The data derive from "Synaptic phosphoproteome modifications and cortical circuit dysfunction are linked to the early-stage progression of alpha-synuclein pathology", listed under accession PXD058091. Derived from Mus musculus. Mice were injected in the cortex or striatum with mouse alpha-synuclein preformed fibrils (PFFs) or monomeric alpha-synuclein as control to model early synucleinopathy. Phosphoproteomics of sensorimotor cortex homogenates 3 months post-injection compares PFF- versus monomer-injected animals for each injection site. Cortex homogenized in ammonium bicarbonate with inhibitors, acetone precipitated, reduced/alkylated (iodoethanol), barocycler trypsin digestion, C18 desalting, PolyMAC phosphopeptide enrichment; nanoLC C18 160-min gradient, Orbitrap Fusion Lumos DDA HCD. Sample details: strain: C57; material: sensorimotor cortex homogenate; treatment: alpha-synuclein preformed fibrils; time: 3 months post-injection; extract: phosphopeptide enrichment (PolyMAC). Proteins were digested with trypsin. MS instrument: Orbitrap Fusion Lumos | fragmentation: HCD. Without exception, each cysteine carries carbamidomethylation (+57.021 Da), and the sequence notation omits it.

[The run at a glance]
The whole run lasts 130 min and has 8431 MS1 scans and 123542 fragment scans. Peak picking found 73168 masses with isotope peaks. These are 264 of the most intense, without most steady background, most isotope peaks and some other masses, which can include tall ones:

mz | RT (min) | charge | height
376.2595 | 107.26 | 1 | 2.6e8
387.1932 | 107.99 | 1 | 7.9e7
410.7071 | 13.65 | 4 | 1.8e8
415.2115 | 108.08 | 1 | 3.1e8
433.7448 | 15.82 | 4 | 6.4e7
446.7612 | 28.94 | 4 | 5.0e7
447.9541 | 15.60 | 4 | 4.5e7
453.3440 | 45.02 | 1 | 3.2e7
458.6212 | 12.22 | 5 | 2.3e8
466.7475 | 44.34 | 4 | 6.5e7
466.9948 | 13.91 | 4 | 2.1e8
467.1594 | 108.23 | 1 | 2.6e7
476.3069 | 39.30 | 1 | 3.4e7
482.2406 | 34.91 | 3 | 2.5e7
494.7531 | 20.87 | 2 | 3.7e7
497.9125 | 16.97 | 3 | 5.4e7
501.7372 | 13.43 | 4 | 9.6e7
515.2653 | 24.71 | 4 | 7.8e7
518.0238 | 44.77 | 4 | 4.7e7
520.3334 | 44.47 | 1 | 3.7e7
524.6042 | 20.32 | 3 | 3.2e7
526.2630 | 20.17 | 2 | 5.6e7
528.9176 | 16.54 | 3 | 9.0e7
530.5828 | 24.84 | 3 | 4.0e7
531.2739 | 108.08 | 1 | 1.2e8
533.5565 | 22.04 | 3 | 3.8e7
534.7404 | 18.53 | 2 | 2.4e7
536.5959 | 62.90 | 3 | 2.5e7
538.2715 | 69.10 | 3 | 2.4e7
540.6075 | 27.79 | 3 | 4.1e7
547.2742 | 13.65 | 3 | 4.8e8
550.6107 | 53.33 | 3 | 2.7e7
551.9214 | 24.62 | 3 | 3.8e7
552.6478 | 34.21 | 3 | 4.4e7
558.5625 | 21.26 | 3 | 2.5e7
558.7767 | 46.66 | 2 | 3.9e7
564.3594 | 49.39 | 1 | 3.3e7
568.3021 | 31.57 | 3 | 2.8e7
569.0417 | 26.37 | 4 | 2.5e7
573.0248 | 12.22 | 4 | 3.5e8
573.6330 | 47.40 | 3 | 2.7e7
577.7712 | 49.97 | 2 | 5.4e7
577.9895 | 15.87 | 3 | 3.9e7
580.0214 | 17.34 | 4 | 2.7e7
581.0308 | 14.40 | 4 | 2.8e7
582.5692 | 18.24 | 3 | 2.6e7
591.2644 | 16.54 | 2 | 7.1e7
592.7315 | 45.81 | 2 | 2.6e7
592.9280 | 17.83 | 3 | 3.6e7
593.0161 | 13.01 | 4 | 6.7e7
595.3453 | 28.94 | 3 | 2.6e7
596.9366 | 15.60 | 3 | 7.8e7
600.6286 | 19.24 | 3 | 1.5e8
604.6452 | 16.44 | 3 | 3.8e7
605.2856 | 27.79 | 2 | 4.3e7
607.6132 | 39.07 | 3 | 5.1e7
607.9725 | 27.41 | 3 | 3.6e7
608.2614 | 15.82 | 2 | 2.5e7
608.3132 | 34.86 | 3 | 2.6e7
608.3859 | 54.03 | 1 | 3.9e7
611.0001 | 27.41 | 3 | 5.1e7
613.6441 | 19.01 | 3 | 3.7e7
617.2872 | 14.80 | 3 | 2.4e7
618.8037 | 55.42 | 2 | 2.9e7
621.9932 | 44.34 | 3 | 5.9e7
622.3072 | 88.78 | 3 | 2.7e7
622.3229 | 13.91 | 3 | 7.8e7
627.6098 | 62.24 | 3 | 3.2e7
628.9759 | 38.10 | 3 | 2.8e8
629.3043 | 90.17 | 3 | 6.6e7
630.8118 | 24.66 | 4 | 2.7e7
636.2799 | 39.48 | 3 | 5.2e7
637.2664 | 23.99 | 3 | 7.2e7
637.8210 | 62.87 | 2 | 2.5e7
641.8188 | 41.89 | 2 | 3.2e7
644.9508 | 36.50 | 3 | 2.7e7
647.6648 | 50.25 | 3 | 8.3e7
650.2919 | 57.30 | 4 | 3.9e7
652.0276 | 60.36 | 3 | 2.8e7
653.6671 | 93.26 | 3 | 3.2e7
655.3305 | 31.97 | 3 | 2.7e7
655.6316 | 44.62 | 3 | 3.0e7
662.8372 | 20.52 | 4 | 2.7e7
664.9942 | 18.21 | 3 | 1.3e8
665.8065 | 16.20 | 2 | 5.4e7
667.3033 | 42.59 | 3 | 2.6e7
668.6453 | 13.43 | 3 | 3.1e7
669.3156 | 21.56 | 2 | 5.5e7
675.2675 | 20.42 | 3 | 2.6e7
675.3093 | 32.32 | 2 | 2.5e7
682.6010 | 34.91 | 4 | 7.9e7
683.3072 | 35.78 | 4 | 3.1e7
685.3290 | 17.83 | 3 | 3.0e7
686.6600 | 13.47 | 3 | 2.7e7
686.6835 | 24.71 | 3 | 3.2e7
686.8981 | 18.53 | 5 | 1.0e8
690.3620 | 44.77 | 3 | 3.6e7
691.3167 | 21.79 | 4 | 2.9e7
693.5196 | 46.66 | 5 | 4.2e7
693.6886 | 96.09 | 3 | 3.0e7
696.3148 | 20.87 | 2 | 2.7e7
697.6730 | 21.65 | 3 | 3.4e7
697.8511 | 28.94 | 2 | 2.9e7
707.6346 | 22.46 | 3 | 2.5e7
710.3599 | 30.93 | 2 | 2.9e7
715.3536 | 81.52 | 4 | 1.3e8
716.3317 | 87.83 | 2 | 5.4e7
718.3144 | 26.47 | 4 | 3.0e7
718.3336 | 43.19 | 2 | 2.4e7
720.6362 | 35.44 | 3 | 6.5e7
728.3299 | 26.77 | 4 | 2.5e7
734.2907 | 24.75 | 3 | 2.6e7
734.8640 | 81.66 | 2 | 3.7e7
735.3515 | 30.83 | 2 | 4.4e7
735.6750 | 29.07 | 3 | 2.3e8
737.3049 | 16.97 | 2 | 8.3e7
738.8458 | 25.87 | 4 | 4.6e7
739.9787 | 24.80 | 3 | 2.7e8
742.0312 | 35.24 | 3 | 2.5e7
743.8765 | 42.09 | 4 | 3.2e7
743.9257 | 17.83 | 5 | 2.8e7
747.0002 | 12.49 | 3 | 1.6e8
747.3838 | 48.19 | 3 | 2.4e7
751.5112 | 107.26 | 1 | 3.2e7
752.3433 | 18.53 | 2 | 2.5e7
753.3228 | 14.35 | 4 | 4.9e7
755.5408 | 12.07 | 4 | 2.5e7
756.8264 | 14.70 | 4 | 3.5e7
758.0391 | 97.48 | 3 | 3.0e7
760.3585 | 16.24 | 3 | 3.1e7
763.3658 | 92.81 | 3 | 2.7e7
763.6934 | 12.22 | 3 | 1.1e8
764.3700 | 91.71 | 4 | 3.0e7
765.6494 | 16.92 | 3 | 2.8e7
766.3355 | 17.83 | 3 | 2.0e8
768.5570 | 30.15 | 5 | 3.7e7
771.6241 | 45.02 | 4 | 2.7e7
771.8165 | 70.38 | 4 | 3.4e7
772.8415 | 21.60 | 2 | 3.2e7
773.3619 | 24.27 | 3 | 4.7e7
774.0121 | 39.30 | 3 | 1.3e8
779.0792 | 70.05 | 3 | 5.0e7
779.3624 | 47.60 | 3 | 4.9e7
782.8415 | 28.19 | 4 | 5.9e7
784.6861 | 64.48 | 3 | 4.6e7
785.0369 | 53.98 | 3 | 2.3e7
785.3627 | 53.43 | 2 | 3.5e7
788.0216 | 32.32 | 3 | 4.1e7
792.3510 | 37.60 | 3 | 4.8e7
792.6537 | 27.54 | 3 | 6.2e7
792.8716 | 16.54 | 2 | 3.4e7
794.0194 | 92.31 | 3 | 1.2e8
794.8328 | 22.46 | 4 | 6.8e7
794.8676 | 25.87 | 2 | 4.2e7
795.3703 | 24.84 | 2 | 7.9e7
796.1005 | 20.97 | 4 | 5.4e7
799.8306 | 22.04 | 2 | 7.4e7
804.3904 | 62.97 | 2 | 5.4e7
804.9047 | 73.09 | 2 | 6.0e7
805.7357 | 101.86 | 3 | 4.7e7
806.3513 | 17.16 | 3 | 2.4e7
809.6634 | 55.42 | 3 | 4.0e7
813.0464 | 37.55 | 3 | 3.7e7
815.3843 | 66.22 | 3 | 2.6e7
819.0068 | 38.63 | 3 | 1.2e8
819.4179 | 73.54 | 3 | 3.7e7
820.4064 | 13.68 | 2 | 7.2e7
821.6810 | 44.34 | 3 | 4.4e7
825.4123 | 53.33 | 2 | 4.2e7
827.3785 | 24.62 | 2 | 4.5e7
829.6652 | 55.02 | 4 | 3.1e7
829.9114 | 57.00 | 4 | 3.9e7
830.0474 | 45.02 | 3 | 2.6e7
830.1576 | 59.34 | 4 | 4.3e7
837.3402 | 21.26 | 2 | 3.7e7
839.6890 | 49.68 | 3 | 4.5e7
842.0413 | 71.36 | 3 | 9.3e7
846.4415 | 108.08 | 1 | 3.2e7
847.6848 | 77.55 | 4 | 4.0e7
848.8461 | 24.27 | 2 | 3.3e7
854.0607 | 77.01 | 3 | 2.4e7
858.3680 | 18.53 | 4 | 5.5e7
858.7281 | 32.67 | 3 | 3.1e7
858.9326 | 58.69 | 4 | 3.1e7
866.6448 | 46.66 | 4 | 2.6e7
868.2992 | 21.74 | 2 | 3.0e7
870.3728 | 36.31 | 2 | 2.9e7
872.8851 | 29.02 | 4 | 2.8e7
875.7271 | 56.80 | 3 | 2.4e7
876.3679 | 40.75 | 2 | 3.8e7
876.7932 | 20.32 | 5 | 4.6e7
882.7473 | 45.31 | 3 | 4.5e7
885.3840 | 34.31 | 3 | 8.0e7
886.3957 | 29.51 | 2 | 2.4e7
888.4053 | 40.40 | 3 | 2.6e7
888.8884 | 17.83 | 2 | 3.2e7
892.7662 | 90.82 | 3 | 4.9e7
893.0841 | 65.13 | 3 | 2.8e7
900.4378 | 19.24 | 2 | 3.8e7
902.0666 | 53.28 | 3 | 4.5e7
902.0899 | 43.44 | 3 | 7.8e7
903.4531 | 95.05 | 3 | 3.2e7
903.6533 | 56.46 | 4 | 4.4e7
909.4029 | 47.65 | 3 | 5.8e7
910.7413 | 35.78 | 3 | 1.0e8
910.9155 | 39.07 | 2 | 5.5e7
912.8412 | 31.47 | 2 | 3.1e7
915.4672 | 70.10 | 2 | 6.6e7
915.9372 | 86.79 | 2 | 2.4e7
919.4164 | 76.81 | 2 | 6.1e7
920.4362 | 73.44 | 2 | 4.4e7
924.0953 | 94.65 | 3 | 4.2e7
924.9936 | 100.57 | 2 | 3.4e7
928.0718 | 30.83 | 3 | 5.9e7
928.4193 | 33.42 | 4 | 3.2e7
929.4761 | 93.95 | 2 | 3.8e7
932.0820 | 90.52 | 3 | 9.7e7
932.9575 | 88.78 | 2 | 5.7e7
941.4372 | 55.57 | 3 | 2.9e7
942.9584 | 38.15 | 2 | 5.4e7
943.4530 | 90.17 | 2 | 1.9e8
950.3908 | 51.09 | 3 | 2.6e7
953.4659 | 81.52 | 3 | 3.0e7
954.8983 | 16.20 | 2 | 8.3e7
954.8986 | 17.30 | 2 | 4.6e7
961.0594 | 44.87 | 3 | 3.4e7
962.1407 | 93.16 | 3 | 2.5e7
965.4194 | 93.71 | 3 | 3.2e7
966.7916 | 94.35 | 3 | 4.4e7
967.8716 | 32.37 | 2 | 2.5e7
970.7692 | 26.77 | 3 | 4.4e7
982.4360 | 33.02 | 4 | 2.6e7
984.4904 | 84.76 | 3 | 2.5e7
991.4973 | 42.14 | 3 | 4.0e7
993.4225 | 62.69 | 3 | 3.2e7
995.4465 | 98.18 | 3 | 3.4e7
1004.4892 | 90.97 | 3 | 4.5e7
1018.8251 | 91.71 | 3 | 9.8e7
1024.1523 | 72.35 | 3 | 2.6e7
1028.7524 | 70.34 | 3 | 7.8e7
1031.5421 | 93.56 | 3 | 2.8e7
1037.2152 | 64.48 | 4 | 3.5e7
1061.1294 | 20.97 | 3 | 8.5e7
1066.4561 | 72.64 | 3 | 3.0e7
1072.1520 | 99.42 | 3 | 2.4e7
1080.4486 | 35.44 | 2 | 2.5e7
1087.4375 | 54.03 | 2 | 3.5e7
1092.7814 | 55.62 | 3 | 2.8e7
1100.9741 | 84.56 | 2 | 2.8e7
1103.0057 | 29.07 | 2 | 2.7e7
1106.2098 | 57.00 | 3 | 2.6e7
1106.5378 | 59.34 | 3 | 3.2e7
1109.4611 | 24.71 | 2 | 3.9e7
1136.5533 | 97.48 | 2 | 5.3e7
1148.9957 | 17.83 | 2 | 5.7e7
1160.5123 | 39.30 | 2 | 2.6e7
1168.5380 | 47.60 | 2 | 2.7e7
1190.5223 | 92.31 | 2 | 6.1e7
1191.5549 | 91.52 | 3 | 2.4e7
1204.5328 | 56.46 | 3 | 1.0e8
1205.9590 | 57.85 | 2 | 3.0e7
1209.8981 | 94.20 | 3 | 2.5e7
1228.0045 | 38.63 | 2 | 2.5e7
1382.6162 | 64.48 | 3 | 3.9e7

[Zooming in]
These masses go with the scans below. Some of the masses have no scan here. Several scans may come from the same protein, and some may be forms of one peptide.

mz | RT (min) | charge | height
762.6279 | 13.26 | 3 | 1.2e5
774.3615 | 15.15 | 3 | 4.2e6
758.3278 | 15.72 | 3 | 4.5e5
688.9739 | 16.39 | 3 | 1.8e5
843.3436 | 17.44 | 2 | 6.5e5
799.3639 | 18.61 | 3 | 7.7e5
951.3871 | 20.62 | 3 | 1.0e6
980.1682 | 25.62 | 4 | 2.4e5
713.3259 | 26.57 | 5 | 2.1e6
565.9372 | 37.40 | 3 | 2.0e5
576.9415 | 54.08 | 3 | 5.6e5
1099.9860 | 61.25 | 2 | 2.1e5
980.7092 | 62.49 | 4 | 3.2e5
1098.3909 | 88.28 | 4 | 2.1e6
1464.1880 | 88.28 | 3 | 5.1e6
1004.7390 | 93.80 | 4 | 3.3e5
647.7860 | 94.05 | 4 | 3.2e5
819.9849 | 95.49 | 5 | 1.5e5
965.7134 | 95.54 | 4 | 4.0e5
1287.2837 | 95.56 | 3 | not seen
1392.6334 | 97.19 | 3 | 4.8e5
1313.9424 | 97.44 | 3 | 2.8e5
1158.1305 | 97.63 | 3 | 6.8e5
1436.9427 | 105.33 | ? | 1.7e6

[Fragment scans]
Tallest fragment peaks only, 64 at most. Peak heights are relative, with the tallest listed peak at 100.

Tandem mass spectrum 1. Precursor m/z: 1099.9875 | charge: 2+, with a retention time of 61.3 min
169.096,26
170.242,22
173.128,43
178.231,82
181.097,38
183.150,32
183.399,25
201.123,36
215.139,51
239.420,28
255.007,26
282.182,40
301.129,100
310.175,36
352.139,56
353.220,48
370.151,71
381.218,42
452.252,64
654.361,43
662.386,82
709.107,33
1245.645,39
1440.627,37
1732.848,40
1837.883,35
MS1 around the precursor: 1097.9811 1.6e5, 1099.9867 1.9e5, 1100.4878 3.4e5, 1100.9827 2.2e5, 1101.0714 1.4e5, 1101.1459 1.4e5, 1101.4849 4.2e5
Peptide: HYS(+79.97)PEDELSAEAQPIAAYK
Certainty: good
Peaks accounted for: int. PIA at 282.182; b2 at 301.129; y2 at 310.175; int. PIAA at 353.220; b3-98 at 370.151; y3 at 381.218; y4 at 452.252; y6 at 662.386

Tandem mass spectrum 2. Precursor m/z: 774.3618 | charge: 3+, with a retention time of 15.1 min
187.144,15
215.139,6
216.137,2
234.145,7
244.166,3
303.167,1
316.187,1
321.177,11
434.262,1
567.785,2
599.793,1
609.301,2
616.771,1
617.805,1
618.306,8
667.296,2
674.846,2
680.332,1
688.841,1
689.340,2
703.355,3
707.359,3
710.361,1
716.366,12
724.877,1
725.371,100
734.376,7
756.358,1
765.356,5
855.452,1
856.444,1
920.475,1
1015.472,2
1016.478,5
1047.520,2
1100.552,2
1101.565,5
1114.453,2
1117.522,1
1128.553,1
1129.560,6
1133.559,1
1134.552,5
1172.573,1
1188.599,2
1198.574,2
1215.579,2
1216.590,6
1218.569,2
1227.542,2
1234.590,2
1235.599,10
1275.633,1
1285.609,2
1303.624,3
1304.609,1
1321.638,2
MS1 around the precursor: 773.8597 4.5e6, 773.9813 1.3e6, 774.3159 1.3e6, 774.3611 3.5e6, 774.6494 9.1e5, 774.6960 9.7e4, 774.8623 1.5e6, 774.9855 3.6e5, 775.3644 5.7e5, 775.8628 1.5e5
Peptide: no confident match

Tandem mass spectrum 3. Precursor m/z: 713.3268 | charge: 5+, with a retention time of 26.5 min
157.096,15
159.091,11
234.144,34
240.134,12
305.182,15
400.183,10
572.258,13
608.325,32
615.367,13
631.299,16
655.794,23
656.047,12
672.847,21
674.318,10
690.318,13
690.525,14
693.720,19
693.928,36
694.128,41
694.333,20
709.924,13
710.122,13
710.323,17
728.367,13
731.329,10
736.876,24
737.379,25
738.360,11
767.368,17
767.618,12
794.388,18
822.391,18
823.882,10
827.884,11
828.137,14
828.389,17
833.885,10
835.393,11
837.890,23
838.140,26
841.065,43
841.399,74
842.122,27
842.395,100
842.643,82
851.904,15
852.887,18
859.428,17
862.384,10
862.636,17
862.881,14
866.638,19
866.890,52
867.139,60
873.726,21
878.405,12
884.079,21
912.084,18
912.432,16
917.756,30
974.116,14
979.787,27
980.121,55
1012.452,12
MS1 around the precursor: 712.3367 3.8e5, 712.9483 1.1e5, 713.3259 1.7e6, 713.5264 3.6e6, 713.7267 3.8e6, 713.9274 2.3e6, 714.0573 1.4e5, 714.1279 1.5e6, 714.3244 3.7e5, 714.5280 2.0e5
Peptide: VGNEKWT(+79.97)EGGGHSREGVDDQESLRPSNQQASK
Certainty: tentative
Could also be: VGNEKWTEGGGHS(+79.97)REGVDDQESLRPSNQQASK (tentative)
Fragments explained for the first candidate: b2 at 157.096; imm W at 159.091; y2 at 234.144; y3 at 305.182; b4 at 400.183; y11(2+) at 608.325; y12(2+) at 672.847; p-17(5+) at 709.924; p-17(5+) M+1 at 710.122; p-17(5+) M+2 at 710.323; y13-17(2+) at 728.367; y13(2+) at 736.876; y13(2+) M+1 at 737.379; y14(2+) at 794.388; y8-17 at 842.395; y15(2+) at 851.904; y8 at 859.428; y27(3+) at 1012.452

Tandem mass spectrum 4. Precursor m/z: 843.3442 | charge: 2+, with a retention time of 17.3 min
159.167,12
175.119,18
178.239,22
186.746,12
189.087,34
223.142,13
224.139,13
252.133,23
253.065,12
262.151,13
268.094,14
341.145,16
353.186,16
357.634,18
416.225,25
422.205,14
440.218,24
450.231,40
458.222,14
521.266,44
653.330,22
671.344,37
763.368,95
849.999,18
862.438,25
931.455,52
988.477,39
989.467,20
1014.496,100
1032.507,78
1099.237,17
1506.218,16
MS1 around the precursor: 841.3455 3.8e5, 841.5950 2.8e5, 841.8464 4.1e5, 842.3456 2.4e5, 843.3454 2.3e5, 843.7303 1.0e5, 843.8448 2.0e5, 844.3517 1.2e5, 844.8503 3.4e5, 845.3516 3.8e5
Peptide: TSTS(+79.97)VTS(+79.97)VNQASTSR
Certainty: tentative
Could also be: TST(+79.97)SVTS(+79.97)VNQASTSR (speculative)
Fragments explained for the first candidate: y1 at 175.119; b2 at 189.087; y2 at 262.151; y4 at 450.231; b5-98 at 458.222; y5 at 521.266; y7 at 763.368; y8 at 862.438; y9-98 at 931.455; y10-98 at 1032.507

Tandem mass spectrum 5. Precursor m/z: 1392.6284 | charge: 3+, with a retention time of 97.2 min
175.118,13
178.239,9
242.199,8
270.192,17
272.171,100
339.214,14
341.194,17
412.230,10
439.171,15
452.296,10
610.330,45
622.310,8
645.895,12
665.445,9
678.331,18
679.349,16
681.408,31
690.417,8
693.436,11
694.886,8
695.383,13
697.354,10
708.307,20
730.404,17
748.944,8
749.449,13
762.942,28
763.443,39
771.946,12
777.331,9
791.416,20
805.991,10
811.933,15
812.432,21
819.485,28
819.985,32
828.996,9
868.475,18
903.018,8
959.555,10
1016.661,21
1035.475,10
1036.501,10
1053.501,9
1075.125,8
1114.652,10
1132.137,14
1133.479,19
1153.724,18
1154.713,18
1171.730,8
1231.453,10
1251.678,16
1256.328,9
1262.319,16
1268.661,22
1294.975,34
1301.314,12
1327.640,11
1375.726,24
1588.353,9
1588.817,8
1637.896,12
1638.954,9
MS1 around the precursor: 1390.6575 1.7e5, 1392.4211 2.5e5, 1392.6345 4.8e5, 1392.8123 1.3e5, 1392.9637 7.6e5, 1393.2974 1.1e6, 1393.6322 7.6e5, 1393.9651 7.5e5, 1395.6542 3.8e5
Peptide: RLS(+79.97)LQLPILHHAYLPSIGGVDASCVS(+79.97)PCVS(+79.97)PTAS(+79.97)PR
Certainty: good
Could also be: RLS(+79.97)LQLPILHHAYLPSIGGVDAS(+79.97)CVSPCVS(+79.97)PTAS(+79.97)PR (speculative)
Fragments explained for the first candidate: y1 at 175.118; a2 at 242.199; b2 at 270.192; y2 at 272.171; b3-98 at 339.214; y3-98 at 341.194; y4-98 at 412.230; y3 at 439.171; b4-98 at 452.296; y6-98 at 610.330; b11-98(2+) at 645.895; b5 at 678.331; b12-98(2+) at 681.408; b6-98 at 693.436; b11(2+) at 694.886; b11(2+) M+1 at 695.383; y6 at 708.307; b12(2+) at 730.404; b13-98(2+) at 762.942; b13-98(2+) M+1 at 763.443; y7-98 at 777.331; b6 at 791.416; b13(2+) at 811.933; b13(2+) M+1 at 812.432; b14-98(2+) at 819.485; b14-98(2+) M+1 at 819.985; b14(2+) at 868.475; b9-98 at 1016.661; b9 at 1114.652; b21-98(2+) at 1132.137; y10-98 at 1133.479; b10-98 at 1153.724; y10 at 1231.453; b10 at 1251.678

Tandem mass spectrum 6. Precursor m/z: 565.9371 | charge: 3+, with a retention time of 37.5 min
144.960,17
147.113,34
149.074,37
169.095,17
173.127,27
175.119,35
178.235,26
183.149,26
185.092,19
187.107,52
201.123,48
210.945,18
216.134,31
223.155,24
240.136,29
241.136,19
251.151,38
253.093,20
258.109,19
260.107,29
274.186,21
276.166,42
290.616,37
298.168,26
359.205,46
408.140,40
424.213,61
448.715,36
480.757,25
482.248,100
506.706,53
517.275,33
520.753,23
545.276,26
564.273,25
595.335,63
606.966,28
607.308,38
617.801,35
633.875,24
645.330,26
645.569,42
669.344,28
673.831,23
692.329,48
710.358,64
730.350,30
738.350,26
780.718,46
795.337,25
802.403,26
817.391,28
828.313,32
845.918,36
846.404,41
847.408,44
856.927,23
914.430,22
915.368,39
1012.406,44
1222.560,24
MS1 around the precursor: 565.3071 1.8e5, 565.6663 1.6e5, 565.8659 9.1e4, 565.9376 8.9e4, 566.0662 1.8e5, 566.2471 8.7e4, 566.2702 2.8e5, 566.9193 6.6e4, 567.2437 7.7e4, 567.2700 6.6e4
Peptide: VTSSVPLPSGGTSS(+79.97)PSR
Certainty: tentative
Could also be: VTSSVPLPSGGTS(+79.97)SPSR (speculative); VTSSVPLPSGGT(+79.97)SSPSR (speculative)
Fragments explained for the first candidate: a2 at 173.127; y1 at 175.119; b2 at 201.123; y3 at 359.205; y10(2+) at 506.706; y8-98 at 730.350; y9-98 at 817.391; y8 at 828.313; y10-98 at 914.430; y9 at 915.368; y10 at 1012.406; y12 at 1222.560

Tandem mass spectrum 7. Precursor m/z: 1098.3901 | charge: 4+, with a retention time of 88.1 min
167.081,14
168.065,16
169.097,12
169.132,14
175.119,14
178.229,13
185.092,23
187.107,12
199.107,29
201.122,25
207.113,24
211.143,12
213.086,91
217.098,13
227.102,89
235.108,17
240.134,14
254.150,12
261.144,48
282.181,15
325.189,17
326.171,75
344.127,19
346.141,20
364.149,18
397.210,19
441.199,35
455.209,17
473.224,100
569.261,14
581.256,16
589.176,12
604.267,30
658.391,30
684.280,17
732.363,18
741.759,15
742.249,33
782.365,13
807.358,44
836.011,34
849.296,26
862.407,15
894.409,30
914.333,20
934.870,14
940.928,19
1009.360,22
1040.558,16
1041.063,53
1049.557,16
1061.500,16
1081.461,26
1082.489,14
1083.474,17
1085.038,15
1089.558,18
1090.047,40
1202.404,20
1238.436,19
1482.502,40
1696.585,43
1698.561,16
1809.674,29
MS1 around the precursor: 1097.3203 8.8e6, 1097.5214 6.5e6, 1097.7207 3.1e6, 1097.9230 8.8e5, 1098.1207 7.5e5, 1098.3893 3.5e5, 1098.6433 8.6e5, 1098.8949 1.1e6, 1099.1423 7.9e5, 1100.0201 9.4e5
Peptide: FSEMMDHMGGDEDVDLPEVDGADDDS(+79.97)QDS(+79.97)DDEKMPDLE
Certainty: good
Peaks accounted for: a2 at 207.113; b2-18 at 217.098; b2 at 235.108; y2 at 261.144; int. DLP at 326.171; int. MPD at 344.127; b3-18 at 346.141; b3 at 364.149; int. PEVD at 441.199; y4-18 at 455.209; y4 at 473.224; int. PEVDGA at 569.261; y5 at 604.267; y6 at 732.363; b13(2+) at 741.759; b8 at 1009.360; b11 at 1238.436; b13 at 1482.502; b15 at 1696.585; b16 at 1809.674

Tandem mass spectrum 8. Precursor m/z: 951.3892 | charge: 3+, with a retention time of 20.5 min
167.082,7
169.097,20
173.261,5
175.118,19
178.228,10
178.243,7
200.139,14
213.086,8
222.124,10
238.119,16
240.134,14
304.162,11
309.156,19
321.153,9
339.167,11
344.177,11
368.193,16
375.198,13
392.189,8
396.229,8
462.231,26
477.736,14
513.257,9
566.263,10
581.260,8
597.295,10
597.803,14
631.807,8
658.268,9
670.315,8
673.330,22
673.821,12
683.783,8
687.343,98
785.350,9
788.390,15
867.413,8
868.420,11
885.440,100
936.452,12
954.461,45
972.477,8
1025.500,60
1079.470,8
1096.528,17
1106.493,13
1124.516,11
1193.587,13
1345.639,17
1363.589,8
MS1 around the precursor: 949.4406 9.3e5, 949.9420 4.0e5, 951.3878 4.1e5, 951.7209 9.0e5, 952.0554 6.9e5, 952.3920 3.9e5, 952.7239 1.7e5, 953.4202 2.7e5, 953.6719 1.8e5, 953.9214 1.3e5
Peptide: AKPAAQS(+79.97)EEETATS(+79.97)PAAS(+79.97)PTPQSAER
Certainty: tentative
Could also be: AKPAAQSEEET(+79.97)ATS(+79.97)PAAS(+79.97)PTPQSAER (speculative); AKPAAQSEEETAT(+79.97)S(+79.97)PAAS(+79.97)PTPQSAER (speculative); AKPAAQS(+79.97)EEETAT(+79.97)SPAAS(+79.97)PTPQSAER (speculative)
Fragments explained for the first candidate: int. PA at 169.097; y1 at 175.118; b2 at 200.139; int. PAA at 240.134; y2 at 304.162; y6(2+) at 344.177; int. PAAQ at 368.193; y3 at 375.198; y4 at 462.231; y9-98(2+) at 477.736; y10-98(2+) at 513.257; y12-98(2+) at 597.295; y6-17 at 670.315; y6 at 687.343; y7 at 788.390; y8-17 at 868.420; y8 at 885.440; y9-98 at 954.461; y10-98 at 1025.500; y11-98 at 1096.528; b11-98 at 1124.516; y12-98 at 1193.587

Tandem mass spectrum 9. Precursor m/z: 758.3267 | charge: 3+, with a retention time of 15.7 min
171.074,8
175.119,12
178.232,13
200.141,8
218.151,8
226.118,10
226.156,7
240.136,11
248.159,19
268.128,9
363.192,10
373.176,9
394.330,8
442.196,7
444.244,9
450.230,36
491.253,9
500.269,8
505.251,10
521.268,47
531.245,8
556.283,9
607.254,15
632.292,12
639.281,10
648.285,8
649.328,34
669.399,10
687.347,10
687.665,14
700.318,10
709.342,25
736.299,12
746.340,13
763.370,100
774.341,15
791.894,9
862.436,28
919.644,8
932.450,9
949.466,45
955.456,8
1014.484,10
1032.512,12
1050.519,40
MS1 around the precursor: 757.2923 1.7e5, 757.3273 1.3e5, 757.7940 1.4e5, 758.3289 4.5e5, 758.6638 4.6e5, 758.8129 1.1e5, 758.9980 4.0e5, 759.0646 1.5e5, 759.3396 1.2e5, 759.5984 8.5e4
Peptide: KEDS(+79.97)KTS(+79.97)TSVTSVNQASTSR
Certainty: speculative
Could also be: KEDS(+79.97)KT(+79.97)STSVTSVNQASTSR (speculative); KEDS(+79.97)KTSTS(+79.97)VTSVNQASTSR (speculative); KEDS(+79.97)KTST(+79.97)SVTSVNQASTSR (speculative)
Fragments explained for the first candidate: y1 at 175.119; b2-18 at 240.136; b3 at 373.176; b4-98 at 442.196; y4 at 450.230; y5 at 521.268; y6-17 at 632.292; y6 at 649.328; y7-17 at 746.340; y7 at 763.370; y8 at 862.436; y9-17 at 932.450; y9 at 949.466; y10-18 at 1032.512; y10 at 1050.519

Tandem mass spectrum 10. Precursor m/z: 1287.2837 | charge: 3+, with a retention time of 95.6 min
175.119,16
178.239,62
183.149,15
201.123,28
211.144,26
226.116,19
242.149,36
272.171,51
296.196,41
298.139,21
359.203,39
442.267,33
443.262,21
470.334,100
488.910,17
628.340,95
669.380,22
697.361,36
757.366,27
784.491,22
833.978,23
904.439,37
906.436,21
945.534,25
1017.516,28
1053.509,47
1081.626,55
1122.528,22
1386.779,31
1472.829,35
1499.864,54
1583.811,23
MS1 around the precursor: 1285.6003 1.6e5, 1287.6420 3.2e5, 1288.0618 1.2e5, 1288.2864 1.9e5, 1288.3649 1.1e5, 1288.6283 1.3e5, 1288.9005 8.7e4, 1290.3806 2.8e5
Peptide: LSLQLPILHHAYLPSIGGVDASCVS(+79.97)PCVS(+79.97)PTASPR
Certainty: fair
Could also be: LSLQLPILHHAYLPSIGGVDAS(+79.97)CVSPCVS(+79.97)PTASPR (speculative); LSLQLPILHHAYLPS(+79.97)IGGVDASCVSPCVS(+79.97)PTASPR (speculative)
Fragments explained for the first candidate: y1 at 175.119; int. LP-28 at 183.149; b2 at 201.123; int. LP at 211.144; int. LQ at 242.149; y2 at 272.171; b3-18 at 296.196; y3 at 359.203; b4 at 442.267; y6 at 628.340; int. PILHHA at 669.380; y7-98 at 697.361; y10-98 at 1053.509; b12 at 1386.779; b13 at 1499.864

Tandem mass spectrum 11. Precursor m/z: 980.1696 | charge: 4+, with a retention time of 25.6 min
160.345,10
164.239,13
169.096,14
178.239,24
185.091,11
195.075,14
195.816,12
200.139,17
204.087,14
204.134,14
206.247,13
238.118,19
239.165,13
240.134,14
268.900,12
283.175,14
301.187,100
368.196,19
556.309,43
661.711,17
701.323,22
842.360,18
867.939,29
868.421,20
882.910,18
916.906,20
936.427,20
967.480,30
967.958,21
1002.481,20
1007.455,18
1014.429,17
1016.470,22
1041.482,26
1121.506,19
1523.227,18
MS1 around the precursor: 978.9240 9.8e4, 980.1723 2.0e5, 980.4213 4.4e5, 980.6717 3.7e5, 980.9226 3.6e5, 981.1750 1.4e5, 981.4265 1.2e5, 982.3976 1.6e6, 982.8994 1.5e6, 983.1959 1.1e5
Peptide: AKPAAQSEEETATS(+79.97)PAAS(+79.97)PTPQSAERS(+79.97)PSQEPSAPGK
Certainty: speculative
Could also be: AKPAAQSEEETATSPAAS(+79.97)PT(+79.97)PQSAERS(+79.97)PSQEPSAPGK (speculative); AKPAAQSEEETATS(+79.97)PAASPT(+79.97)PQSAERS(+79.97)PSQEPSAPGK (speculative)
Fragments explained for the first candidate: b2 at 200.139; y2 at 204.134; int. PAA at 240.134; y3-18 at 283.175; y3 at 301.187; int. PAAQ at 368.196; y6 at 556.309; y17(2+) at 916.906; y19-17(2+) at 1007.455; b10 at 1041.482; y22-98(2+) at 1121.506

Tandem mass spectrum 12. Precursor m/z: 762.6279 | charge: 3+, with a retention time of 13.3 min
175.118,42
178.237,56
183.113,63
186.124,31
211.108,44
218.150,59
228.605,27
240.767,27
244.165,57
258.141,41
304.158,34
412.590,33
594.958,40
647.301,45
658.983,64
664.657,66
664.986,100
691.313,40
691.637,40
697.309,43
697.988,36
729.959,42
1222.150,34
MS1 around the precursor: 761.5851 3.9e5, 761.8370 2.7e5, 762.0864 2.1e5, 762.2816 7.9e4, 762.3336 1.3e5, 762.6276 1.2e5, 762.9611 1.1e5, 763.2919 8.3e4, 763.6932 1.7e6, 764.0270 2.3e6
Peptide: unidentified

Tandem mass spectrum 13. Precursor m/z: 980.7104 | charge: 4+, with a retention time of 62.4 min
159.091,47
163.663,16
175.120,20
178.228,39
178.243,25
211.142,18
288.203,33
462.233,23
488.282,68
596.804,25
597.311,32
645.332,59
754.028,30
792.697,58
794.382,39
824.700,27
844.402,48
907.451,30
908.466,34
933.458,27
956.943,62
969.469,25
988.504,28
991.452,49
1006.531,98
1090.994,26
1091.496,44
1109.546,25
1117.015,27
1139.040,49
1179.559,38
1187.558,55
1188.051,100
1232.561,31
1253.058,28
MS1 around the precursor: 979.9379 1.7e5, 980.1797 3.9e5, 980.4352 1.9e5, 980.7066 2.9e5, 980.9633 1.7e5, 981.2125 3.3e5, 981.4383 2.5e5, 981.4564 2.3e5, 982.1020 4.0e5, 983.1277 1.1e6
Peptide: KEHAQEAIVWQQPPPTS(+79.97)PEPLEDEDRQTDAELR
Certainty: good
Peaks accounted for: imm W at 159.091; y1 at 175.120; int. PL at 211.142; y2 at 288.203; y4 at 488.282; b10(2+) at 596.804; b10(2+) M+1 at 597.311; b7 at 794.382; y21(3+) at 824.700; b8 at 907.451; y16(2+) at 956.943; y8 at 988.504; y17-98(2+) at 991.452; b9 at 1006.531; y20-98(2+) at 1139.040; y21-98(2+) at 1187.558; y21-98(2+) M+1 at 1188.051

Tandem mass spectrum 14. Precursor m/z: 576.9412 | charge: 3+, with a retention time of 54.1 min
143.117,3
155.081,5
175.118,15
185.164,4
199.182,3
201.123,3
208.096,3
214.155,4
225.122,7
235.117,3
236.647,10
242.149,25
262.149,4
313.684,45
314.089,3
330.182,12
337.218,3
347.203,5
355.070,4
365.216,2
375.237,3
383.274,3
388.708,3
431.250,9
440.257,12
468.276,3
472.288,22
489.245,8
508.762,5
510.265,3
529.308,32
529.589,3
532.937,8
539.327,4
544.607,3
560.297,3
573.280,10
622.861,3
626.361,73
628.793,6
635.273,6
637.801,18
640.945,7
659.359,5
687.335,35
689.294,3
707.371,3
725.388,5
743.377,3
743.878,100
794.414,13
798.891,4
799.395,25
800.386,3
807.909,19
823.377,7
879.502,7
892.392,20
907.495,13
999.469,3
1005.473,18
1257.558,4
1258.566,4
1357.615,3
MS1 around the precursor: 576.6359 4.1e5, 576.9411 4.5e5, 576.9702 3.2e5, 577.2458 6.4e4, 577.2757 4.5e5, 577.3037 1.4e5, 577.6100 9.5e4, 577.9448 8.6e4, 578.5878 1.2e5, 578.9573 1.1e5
Peptide: LLRS(+79.97)SADS(+79.97)LPGPISR
Certainty: tentative
Could also be: LLRSS(+79.97)ADS(+79.97)LPGPISR (tentative)
Fragments explained for the first candidate: y1 at 175.118; a2 at 199.182; y4(2+) at 236.647; y2 at 262.149; y6(2+) at 313.684; int. LPGP at 365.216; y3 at 375.237; b3 at 383.274; y4 at 472.288; y5 at 529.308; b5-98 at 539.327; y6 at 626.361; b7-98 at 725.388; b7 at 823.377; b8-98 at 892.392; b9-98 at 1005.473

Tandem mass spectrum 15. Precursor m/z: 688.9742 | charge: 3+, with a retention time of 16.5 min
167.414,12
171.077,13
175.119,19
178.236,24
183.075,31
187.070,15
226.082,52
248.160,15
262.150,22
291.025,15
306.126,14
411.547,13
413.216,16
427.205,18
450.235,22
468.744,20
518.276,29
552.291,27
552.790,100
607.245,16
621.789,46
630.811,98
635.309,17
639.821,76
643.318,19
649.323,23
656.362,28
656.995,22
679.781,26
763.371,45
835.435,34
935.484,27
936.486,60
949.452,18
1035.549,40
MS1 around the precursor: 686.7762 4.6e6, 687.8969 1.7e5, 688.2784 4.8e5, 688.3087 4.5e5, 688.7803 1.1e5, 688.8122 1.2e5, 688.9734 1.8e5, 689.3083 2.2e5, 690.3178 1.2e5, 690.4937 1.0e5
Peptide: EDSKTSTS(+79.97)VTSVNQASTSR
Certainty: speculative
Could also be: EDS(+79.97)KTSTSVTSVNQASTSR (speculative); EDSKTS(+79.97)TSVTSVNQASTSR (speculative); EDSKTSTSVT(+79.97)SVNQASTSR (speculative)
Fragments explained for the first candidate: y1 at 175.119; y2 at 262.150; y4 at 450.235; y6 at 649.323; y7 at 763.371; y9 at 949.452

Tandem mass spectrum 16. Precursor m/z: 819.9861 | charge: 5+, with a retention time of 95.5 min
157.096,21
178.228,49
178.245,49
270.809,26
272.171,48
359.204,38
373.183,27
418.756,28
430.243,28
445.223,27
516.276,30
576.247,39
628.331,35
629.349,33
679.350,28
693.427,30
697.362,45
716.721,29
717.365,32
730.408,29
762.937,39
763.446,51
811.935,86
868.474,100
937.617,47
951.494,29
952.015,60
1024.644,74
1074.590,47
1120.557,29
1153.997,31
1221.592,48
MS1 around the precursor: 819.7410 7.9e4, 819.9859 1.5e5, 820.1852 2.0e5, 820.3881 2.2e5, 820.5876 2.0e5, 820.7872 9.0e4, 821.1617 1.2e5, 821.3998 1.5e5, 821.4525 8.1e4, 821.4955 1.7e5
Peptide: RLS(+79.97)LQLPILHHAYLPSIGGVDASCVS(+79.97)PCVS(+79.97)PTASPR
Certainty: tentative
Could also be: RLS(+79.97)LQLPILHHAYLPSIGGVDAS(+79.97)CVSPCVS(+79.97)PTASPR (speculative); RLSLQLPILHHAY(+79.97)LPSIGGVDASCVS(+79.97)PCVS(+79.97)PTASPR (speculative); RLS(+79.97)LQLPILHHAYLPS(+79.97)IGGVDASCVSPCVS(+79.97)PTASPR (speculative)
Fragments explained for the first candidate: int. GV at 157.096; y2 at 272.171; y3 at 359.204; y4 at 430.243; y10(2+) at 576.247; y6 at 628.331; b6-98 at 693.427; y7-98 at 697.362; b12(2+) at 730.408; b13-98(2+) at 762.937; b13(2+) at 811.935; b14(2+) at 868.474; b16-18(2+) at 951.494; b16-17(2+) at 952.015

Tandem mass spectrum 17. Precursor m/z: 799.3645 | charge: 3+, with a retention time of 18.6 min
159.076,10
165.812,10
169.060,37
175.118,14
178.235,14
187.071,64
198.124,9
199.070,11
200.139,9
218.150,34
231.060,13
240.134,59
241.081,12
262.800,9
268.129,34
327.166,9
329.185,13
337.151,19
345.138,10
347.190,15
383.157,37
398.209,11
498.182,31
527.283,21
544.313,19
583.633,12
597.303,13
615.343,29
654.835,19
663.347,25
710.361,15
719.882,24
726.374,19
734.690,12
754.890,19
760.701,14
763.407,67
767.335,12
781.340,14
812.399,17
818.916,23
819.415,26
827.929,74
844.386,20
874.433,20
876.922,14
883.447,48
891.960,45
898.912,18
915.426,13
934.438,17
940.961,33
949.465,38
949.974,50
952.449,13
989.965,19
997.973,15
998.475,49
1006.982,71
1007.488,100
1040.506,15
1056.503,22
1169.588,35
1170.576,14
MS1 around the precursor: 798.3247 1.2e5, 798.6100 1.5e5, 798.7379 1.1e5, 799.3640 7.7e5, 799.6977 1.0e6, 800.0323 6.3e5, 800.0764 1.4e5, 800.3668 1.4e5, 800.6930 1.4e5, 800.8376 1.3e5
Peptide: EGVDDQESLRPSNQQAS(+79.97)KEAK
Certainty: firm
Peaks accounted for: a2 at 159.076; b2-18 at 169.060; b2 at 187.071; y2-18 at 200.139; y2 at 218.150; int. DD at 231.060; b3-18 at 268.129; y3-18 at 329.185; y3 at 347.190; b4-18 at 383.157; b5-18 at 498.182; y5-98 at 544.313; y6-98 at 615.343; y12-98(2+) at 663.347; y13-98(2+) at 719.882; y14-98(2+) at 763.407; y14(2+) at 812.399; y15-98(2+) at 827.929; y15(2+) at 876.922; y16-98(2+) at 891.960; y16(2+) at 940.961; y17-98(2+) at 949.465; y17-98(2+) M+1 at 949.974; y17-17(2+) at 989.965; y17(2+) at 998.475; y18-98(2+) at 1006.982; y18-98(2+) M+1 at 1007.488; y19-98(2+) at 1056.503; y11-98 at 1169.588

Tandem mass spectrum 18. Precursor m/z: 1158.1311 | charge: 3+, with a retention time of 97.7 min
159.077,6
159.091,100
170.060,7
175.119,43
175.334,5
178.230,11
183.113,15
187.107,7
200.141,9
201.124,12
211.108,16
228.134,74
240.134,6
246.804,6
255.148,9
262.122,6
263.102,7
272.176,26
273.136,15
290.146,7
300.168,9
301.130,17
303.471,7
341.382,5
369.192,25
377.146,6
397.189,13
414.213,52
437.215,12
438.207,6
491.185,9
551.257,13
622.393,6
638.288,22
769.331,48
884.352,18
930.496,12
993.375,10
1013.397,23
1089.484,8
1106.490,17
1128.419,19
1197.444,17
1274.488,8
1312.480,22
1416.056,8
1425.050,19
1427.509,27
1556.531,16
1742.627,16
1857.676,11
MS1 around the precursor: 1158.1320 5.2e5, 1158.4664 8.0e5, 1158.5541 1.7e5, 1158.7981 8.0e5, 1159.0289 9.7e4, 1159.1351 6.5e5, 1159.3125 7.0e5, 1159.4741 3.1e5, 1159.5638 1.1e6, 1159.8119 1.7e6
Peptide: LNWLSVDFNNWKDWEDDS(+79.97)DEDMSNFDR
Certainty: firm
Peaks accounted for: imm W at 159.091; y1 at 175.119; int. LS-18 at 183.113; int. SV at 187.107; a2 at 200.141; int. LS at 201.124; b2-17 at 211.108; b2 at 228.134; int. DF at 263.102; int. WL-28 at 272.176; int. NW-28 at 273.136; y2 at 290.146; int. WL at 300.168; int. NW at 301.130; int. DFN at 377.146; b3-17 at 397.189; b3 at 414.213; y3 at 437.215; int. DFNN at 491.185; y4 at 551.257; y5 at 638.288; y6 at 769.331; y7 at 884.352; y16-98(2+) at 993.375; y8 at 1013.397; b17(2+) at 1089.484; y9 at 1128.419; y10-98 at 1197.444; y11-98 at 1312.480; y12-98 at 1427.509; y13-98 at 1556.531; y14-98 at 1742.627

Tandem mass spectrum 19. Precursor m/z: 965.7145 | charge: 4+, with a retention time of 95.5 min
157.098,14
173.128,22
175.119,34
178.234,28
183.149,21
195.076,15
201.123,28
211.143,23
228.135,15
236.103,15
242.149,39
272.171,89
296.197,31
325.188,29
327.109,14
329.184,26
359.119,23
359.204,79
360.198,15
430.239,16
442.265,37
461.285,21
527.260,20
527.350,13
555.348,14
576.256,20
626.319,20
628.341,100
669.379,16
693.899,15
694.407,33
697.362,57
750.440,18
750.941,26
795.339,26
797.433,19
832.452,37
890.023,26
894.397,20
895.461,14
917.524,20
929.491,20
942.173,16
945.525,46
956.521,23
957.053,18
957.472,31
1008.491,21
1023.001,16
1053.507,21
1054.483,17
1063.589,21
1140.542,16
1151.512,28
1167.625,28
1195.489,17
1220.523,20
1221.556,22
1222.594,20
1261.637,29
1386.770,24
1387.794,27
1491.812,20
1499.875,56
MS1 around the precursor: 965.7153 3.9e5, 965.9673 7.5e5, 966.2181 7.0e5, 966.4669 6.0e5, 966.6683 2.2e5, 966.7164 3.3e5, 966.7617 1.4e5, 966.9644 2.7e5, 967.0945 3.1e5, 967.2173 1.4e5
Peptide: LSLQLPILHHAYLPSIGGVDASCVS(+79.97)PCVS(+79.97)PTASPR
Certainty: speculative
Could also be: LSLQLPILHHAYLPSIGGVDAS(+79.97)CVSPCVS(+79.97)PTASPR (speculative); LSLQLPILHHAYLPS(+79.97)IGGVDASCVSPCVS(+79.97)PTASPR (speculative)
Fragments explained for the first candidate: int. GV at 157.098; a2 at 173.128; y1 at 175.119; int. LP-28 at 183.149; b2 at 201.123; int. LP at 211.143; int. IGG at 228.135; int. LQ at 242.149; y2 at 272.171; b3-18 at 296.197; int. SLQ at 329.184; y3 at 359.204; y4 at 430.239; b4 at 442.265; int. PILH at 461.285; y10-98(2+) at 527.260; a5 at 527.350; b5 at 555.348; y10(2+) at 576.256; y6 at 628.341; int. PILHHA at 669.379; b12(2+) at 693.899; y7-98 at 697.362; b13(2+) at 750.440; b13(2+) M+1 at 750.941; y7 at 795.339; b16-18(2+) at 890.023; y8 at 894.397; y10-98 at 1053.507; y11-98 at 1220.523; b12 at 1386.770; b13 at 1499.875

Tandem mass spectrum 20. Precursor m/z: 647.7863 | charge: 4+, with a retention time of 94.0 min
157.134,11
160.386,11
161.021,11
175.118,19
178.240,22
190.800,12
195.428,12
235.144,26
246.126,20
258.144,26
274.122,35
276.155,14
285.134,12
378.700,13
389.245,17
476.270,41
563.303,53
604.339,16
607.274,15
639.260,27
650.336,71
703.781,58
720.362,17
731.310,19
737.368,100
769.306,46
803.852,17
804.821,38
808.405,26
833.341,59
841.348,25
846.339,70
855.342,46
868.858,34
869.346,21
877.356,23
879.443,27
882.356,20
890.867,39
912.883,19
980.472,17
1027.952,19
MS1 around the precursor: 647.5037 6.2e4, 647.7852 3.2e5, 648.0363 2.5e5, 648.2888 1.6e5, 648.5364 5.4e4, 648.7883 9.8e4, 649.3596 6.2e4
Peptide: LCYVALGFEQEM(+15.99)AT(+79.97)AASSSSLEK
Certainty: tentative
Could also be: LCY(+79.97)VALGFEQEM(+15.99)ATAASSSSLEK (speculative)
Fragments explained for the first candidate: a2 at 246.126; y2-18 at 258.144; b2 at 274.122; y2 at 276.155; y4 at 476.270; y5 at 563.303; y6 at 650.336; y7 at 737.368; y8 at 808.405; y9 at 879.443

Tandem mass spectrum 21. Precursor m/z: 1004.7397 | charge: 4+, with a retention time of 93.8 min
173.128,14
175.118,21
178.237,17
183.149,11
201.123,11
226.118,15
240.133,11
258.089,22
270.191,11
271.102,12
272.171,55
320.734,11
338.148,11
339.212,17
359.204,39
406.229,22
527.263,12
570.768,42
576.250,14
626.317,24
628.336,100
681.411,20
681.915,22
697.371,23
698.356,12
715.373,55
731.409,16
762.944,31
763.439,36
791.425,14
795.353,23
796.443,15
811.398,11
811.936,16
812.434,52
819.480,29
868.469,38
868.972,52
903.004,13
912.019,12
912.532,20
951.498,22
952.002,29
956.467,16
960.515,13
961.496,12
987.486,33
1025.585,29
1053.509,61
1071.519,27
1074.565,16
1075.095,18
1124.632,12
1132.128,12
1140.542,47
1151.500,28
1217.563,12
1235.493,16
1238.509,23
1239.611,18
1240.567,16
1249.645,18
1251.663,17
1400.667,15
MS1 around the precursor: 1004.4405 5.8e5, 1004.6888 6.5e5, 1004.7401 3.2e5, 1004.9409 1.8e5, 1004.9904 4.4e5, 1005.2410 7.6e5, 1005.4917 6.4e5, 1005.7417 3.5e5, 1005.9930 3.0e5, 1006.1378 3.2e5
Compared with scan 5, the neutral mass is about 159.93 Da lighter. Shared peaks include scan 5's b2, b6, b13(2+), b14(2+), y1 and y2.
Peptide: RLS(+79.97)LQLPILHHAYLPSIGGVDASCVSPCVS(+79.97)PTASPR
Certainty: firm
Peaks accounted for: int. SI-28 at 173.128; y1 at 175.118; int. SI at 201.123; int. PC at 258.089; b2 at 270.191; y2 at 272.171; b3-98 at 339.212; y3 at 359.204; y10-98(2+) at 527.263; y11-98(2+) at 570.768; y10(2+) at 576.250; y6 at 628.336; b12-98(2+) at 681.411; b12-98(2+) M+1 at 681.915; b18(3+) at 697.371; b13-98(2+) at 762.944; b13-98(2+) M+1 at 763.439; b6 at 791.425; y7 at 795.353; y8-98 at 796.443; b13(2+) at 811.936; b14-98(2+) at 819.480; b14(2+) at 868.469; b14(2+) M+1 at 868.972; b16-18(2+) at 951.498; b16-17(2+) at 952.002; y9-98 at 956.467; b16(2+) at 960.515; y10-98 at 1053.509; b21-98(2+) at 1132.128; y11-98 at 1140.542; y10 at 1151.500; y11 at 1238.509; y12-98 at 1239.611; b23-17(2+) at 1251.663

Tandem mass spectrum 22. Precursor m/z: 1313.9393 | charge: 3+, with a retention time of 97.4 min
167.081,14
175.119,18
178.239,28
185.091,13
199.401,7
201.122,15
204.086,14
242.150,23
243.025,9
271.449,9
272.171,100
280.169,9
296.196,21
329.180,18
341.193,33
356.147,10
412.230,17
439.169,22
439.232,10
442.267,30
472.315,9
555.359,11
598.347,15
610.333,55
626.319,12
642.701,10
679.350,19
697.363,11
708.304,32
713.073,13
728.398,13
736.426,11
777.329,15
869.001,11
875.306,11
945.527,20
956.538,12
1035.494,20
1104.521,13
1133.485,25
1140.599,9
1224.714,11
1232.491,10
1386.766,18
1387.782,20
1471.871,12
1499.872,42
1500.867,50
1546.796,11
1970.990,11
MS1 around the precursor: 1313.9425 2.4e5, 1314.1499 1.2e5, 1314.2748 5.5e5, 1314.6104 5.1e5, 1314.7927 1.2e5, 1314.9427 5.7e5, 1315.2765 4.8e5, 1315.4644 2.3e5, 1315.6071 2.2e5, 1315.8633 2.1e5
Compared with scan 5, this peptide measures about 236.07 Da lighter. The peaks in common include scan 5's y1, y2, y3 and y6. Moved by the same mass: scan 5's b5 to 442.267 (b4 here).
Peptide: LSLQLPILHHAYLPSIGGVDASCVS(+79.97)PCVS(+79.97)PTAS(+79.97)PR
Certainty: fair
Could also be: LSLQLPILHHAYLPSIGGVDAS(+79.97)CVSPCVS(+79.97)PTAS(+79.97)PR (speculative); LSLQLPILHHAYLPS(+79.97)IGGVDASCVSPCVS(+79.97)PTAS(+79.97)PR (speculative)
Fragments explained for the first candidate: int. PS-18 at 167.081; y1 at 175.119; int. PS at 185.091; b2 at 201.122; int. LQ at 242.150; y2 at 272.171; b3-18 at 296.196; int. SLQ at 329.180; y3-98 at 341.193; y4-98 at 412.230; y3 at 439.169; b4 at 442.267; int. PILHH at 598.347; y6-98 at 610.333; y6 at 708.304; y7-98 at 777.329; y7 at 875.306; y10-98 at 1133.485; a13 at 1471.871; b13 at 1499.872; b13 M+1 at 1500.867

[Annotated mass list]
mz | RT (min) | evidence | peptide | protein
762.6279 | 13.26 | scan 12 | unknown | -
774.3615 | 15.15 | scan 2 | unknown | -
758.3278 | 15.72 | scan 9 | KEDS(+79.97)KTS(+79.97)TSVTSVNQASTSR (only a guess) | Gabbr2, if the peptide is right
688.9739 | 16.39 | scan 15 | EDSKTSTS(+79.97)VTSVNQASTSR (only a guess) | Gabbr2, if the peptide is right
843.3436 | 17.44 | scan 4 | TSTS(+79.97)VTS(+79.97)VNQASTSR (site uncertain) | Gabbr2
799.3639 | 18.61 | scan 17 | EGVDDQESLRPSNQQAS(+79.97)KEAK | Chgb
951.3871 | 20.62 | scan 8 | AKPAAQS(+79.97)EEETATS(+79.97)PAAS(+79.97)PTPQSAER (site uncertain) | Eif3b
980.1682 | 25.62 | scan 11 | AKPAAQSEEETATS(+79.97)PAAS(+79.97)PTPQSAERS(+79.97)PSQEPSAPGK (only a guess) | Eif3b, if the peptide is right
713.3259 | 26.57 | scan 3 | VGNEKWT(+79.97)EGGGHSREGVDDQESLRPSNQQASK (site uncertain) | Chgb
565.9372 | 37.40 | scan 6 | VTSSVPLPSGGTSS(+79.97)PSR (site uncertain) | Snx17
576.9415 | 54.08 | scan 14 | LLRS(+79.97)SADS(+79.97)LPGPISR (site uncertain) | Ncoa5
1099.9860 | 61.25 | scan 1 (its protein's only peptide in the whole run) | HYS(+79.97)PEDELSAEAQPIAAYK | Aak1 (rests on one peptide)
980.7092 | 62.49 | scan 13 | KEHAQEAIVWQQPPPTS(+79.97)PEPLEDEDRQTDAELR | Ppp1r16a
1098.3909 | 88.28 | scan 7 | FSEMMDHMGGDEDVDLPEVDGADDDS(+79.97)QDS(+79.97)DDEKMPDLE | Ptges3
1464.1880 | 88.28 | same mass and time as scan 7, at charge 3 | FSEMMDHMGGDEDVDLPEVDGADDDS(+79.97)QDS(+79.97)DDEKMPDLE | Ptges3
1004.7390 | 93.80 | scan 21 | RLS(+79.97)LQLPILHHAYLPSIGGVDASCVSPCVS(+79.97)PTASPR | Gabbr2
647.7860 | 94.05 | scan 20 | LCYVALGFEQEM(+15.99)AT(+79.97)AASSSSLEK (site uncertain) | a variant or close relative of Actg1
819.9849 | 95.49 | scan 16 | RLS(+79.97)LQLPILHHAYLPSIGGVDASCVS(+79.97)PCVS(+79.97)PTASPR (only a guess) | Gabbr2, if the peptide is right
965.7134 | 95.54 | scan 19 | LSLQLPILHHAYLPSIGGVDASCVS(+79.97)PCVS(+79.97)PTASPR (site uncertain) | Gabbr2
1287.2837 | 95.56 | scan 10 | LSLQLPILHHAYLPSIGGVDASCVS(+79.97)PCVS(+79.97)PTASPR (site uncertain) | Gabbr2
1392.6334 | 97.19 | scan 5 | RLS(+79.97)LQLPILHHAYLPSIGGVDASCVS(+79.97)PCVS(+79.97)PTAS(+79.97)PR (site uncertain) | Gabbr2
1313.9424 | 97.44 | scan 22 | LSLQLPILHHAYLPSIGGVDASCVS(+79.97)PCVS(+79.97)PTAS(+79.97)PR (site uncertain) | Gabbr2
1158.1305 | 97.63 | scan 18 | LNWLSVDFNNWKDWEDDS(+79.97)DEDMSNFDR | Ptges3
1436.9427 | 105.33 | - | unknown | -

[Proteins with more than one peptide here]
- Scans 3 and 17: 2 peptides of Secretogranin-1 (Chgb, P16014). These scans cover residues 117-151 of its 677 residues.
- Scans 4, 5, 10, 19, 21 and 22: 3 peptides of Gamma-aminobutyric acid type B receptor subunit 2 (Gabbr2, Q80T41). These scans cover residues 772-786 and 890-925 of its 940 residues. Scans 9, 15 and 16 may belong here too.
- Scans 7 and 18: 2 peptides of Prostaglandin E synthase 3 (Ptges3, Q9R0Q7). These scans cover residues 96-160 of its 160 residues.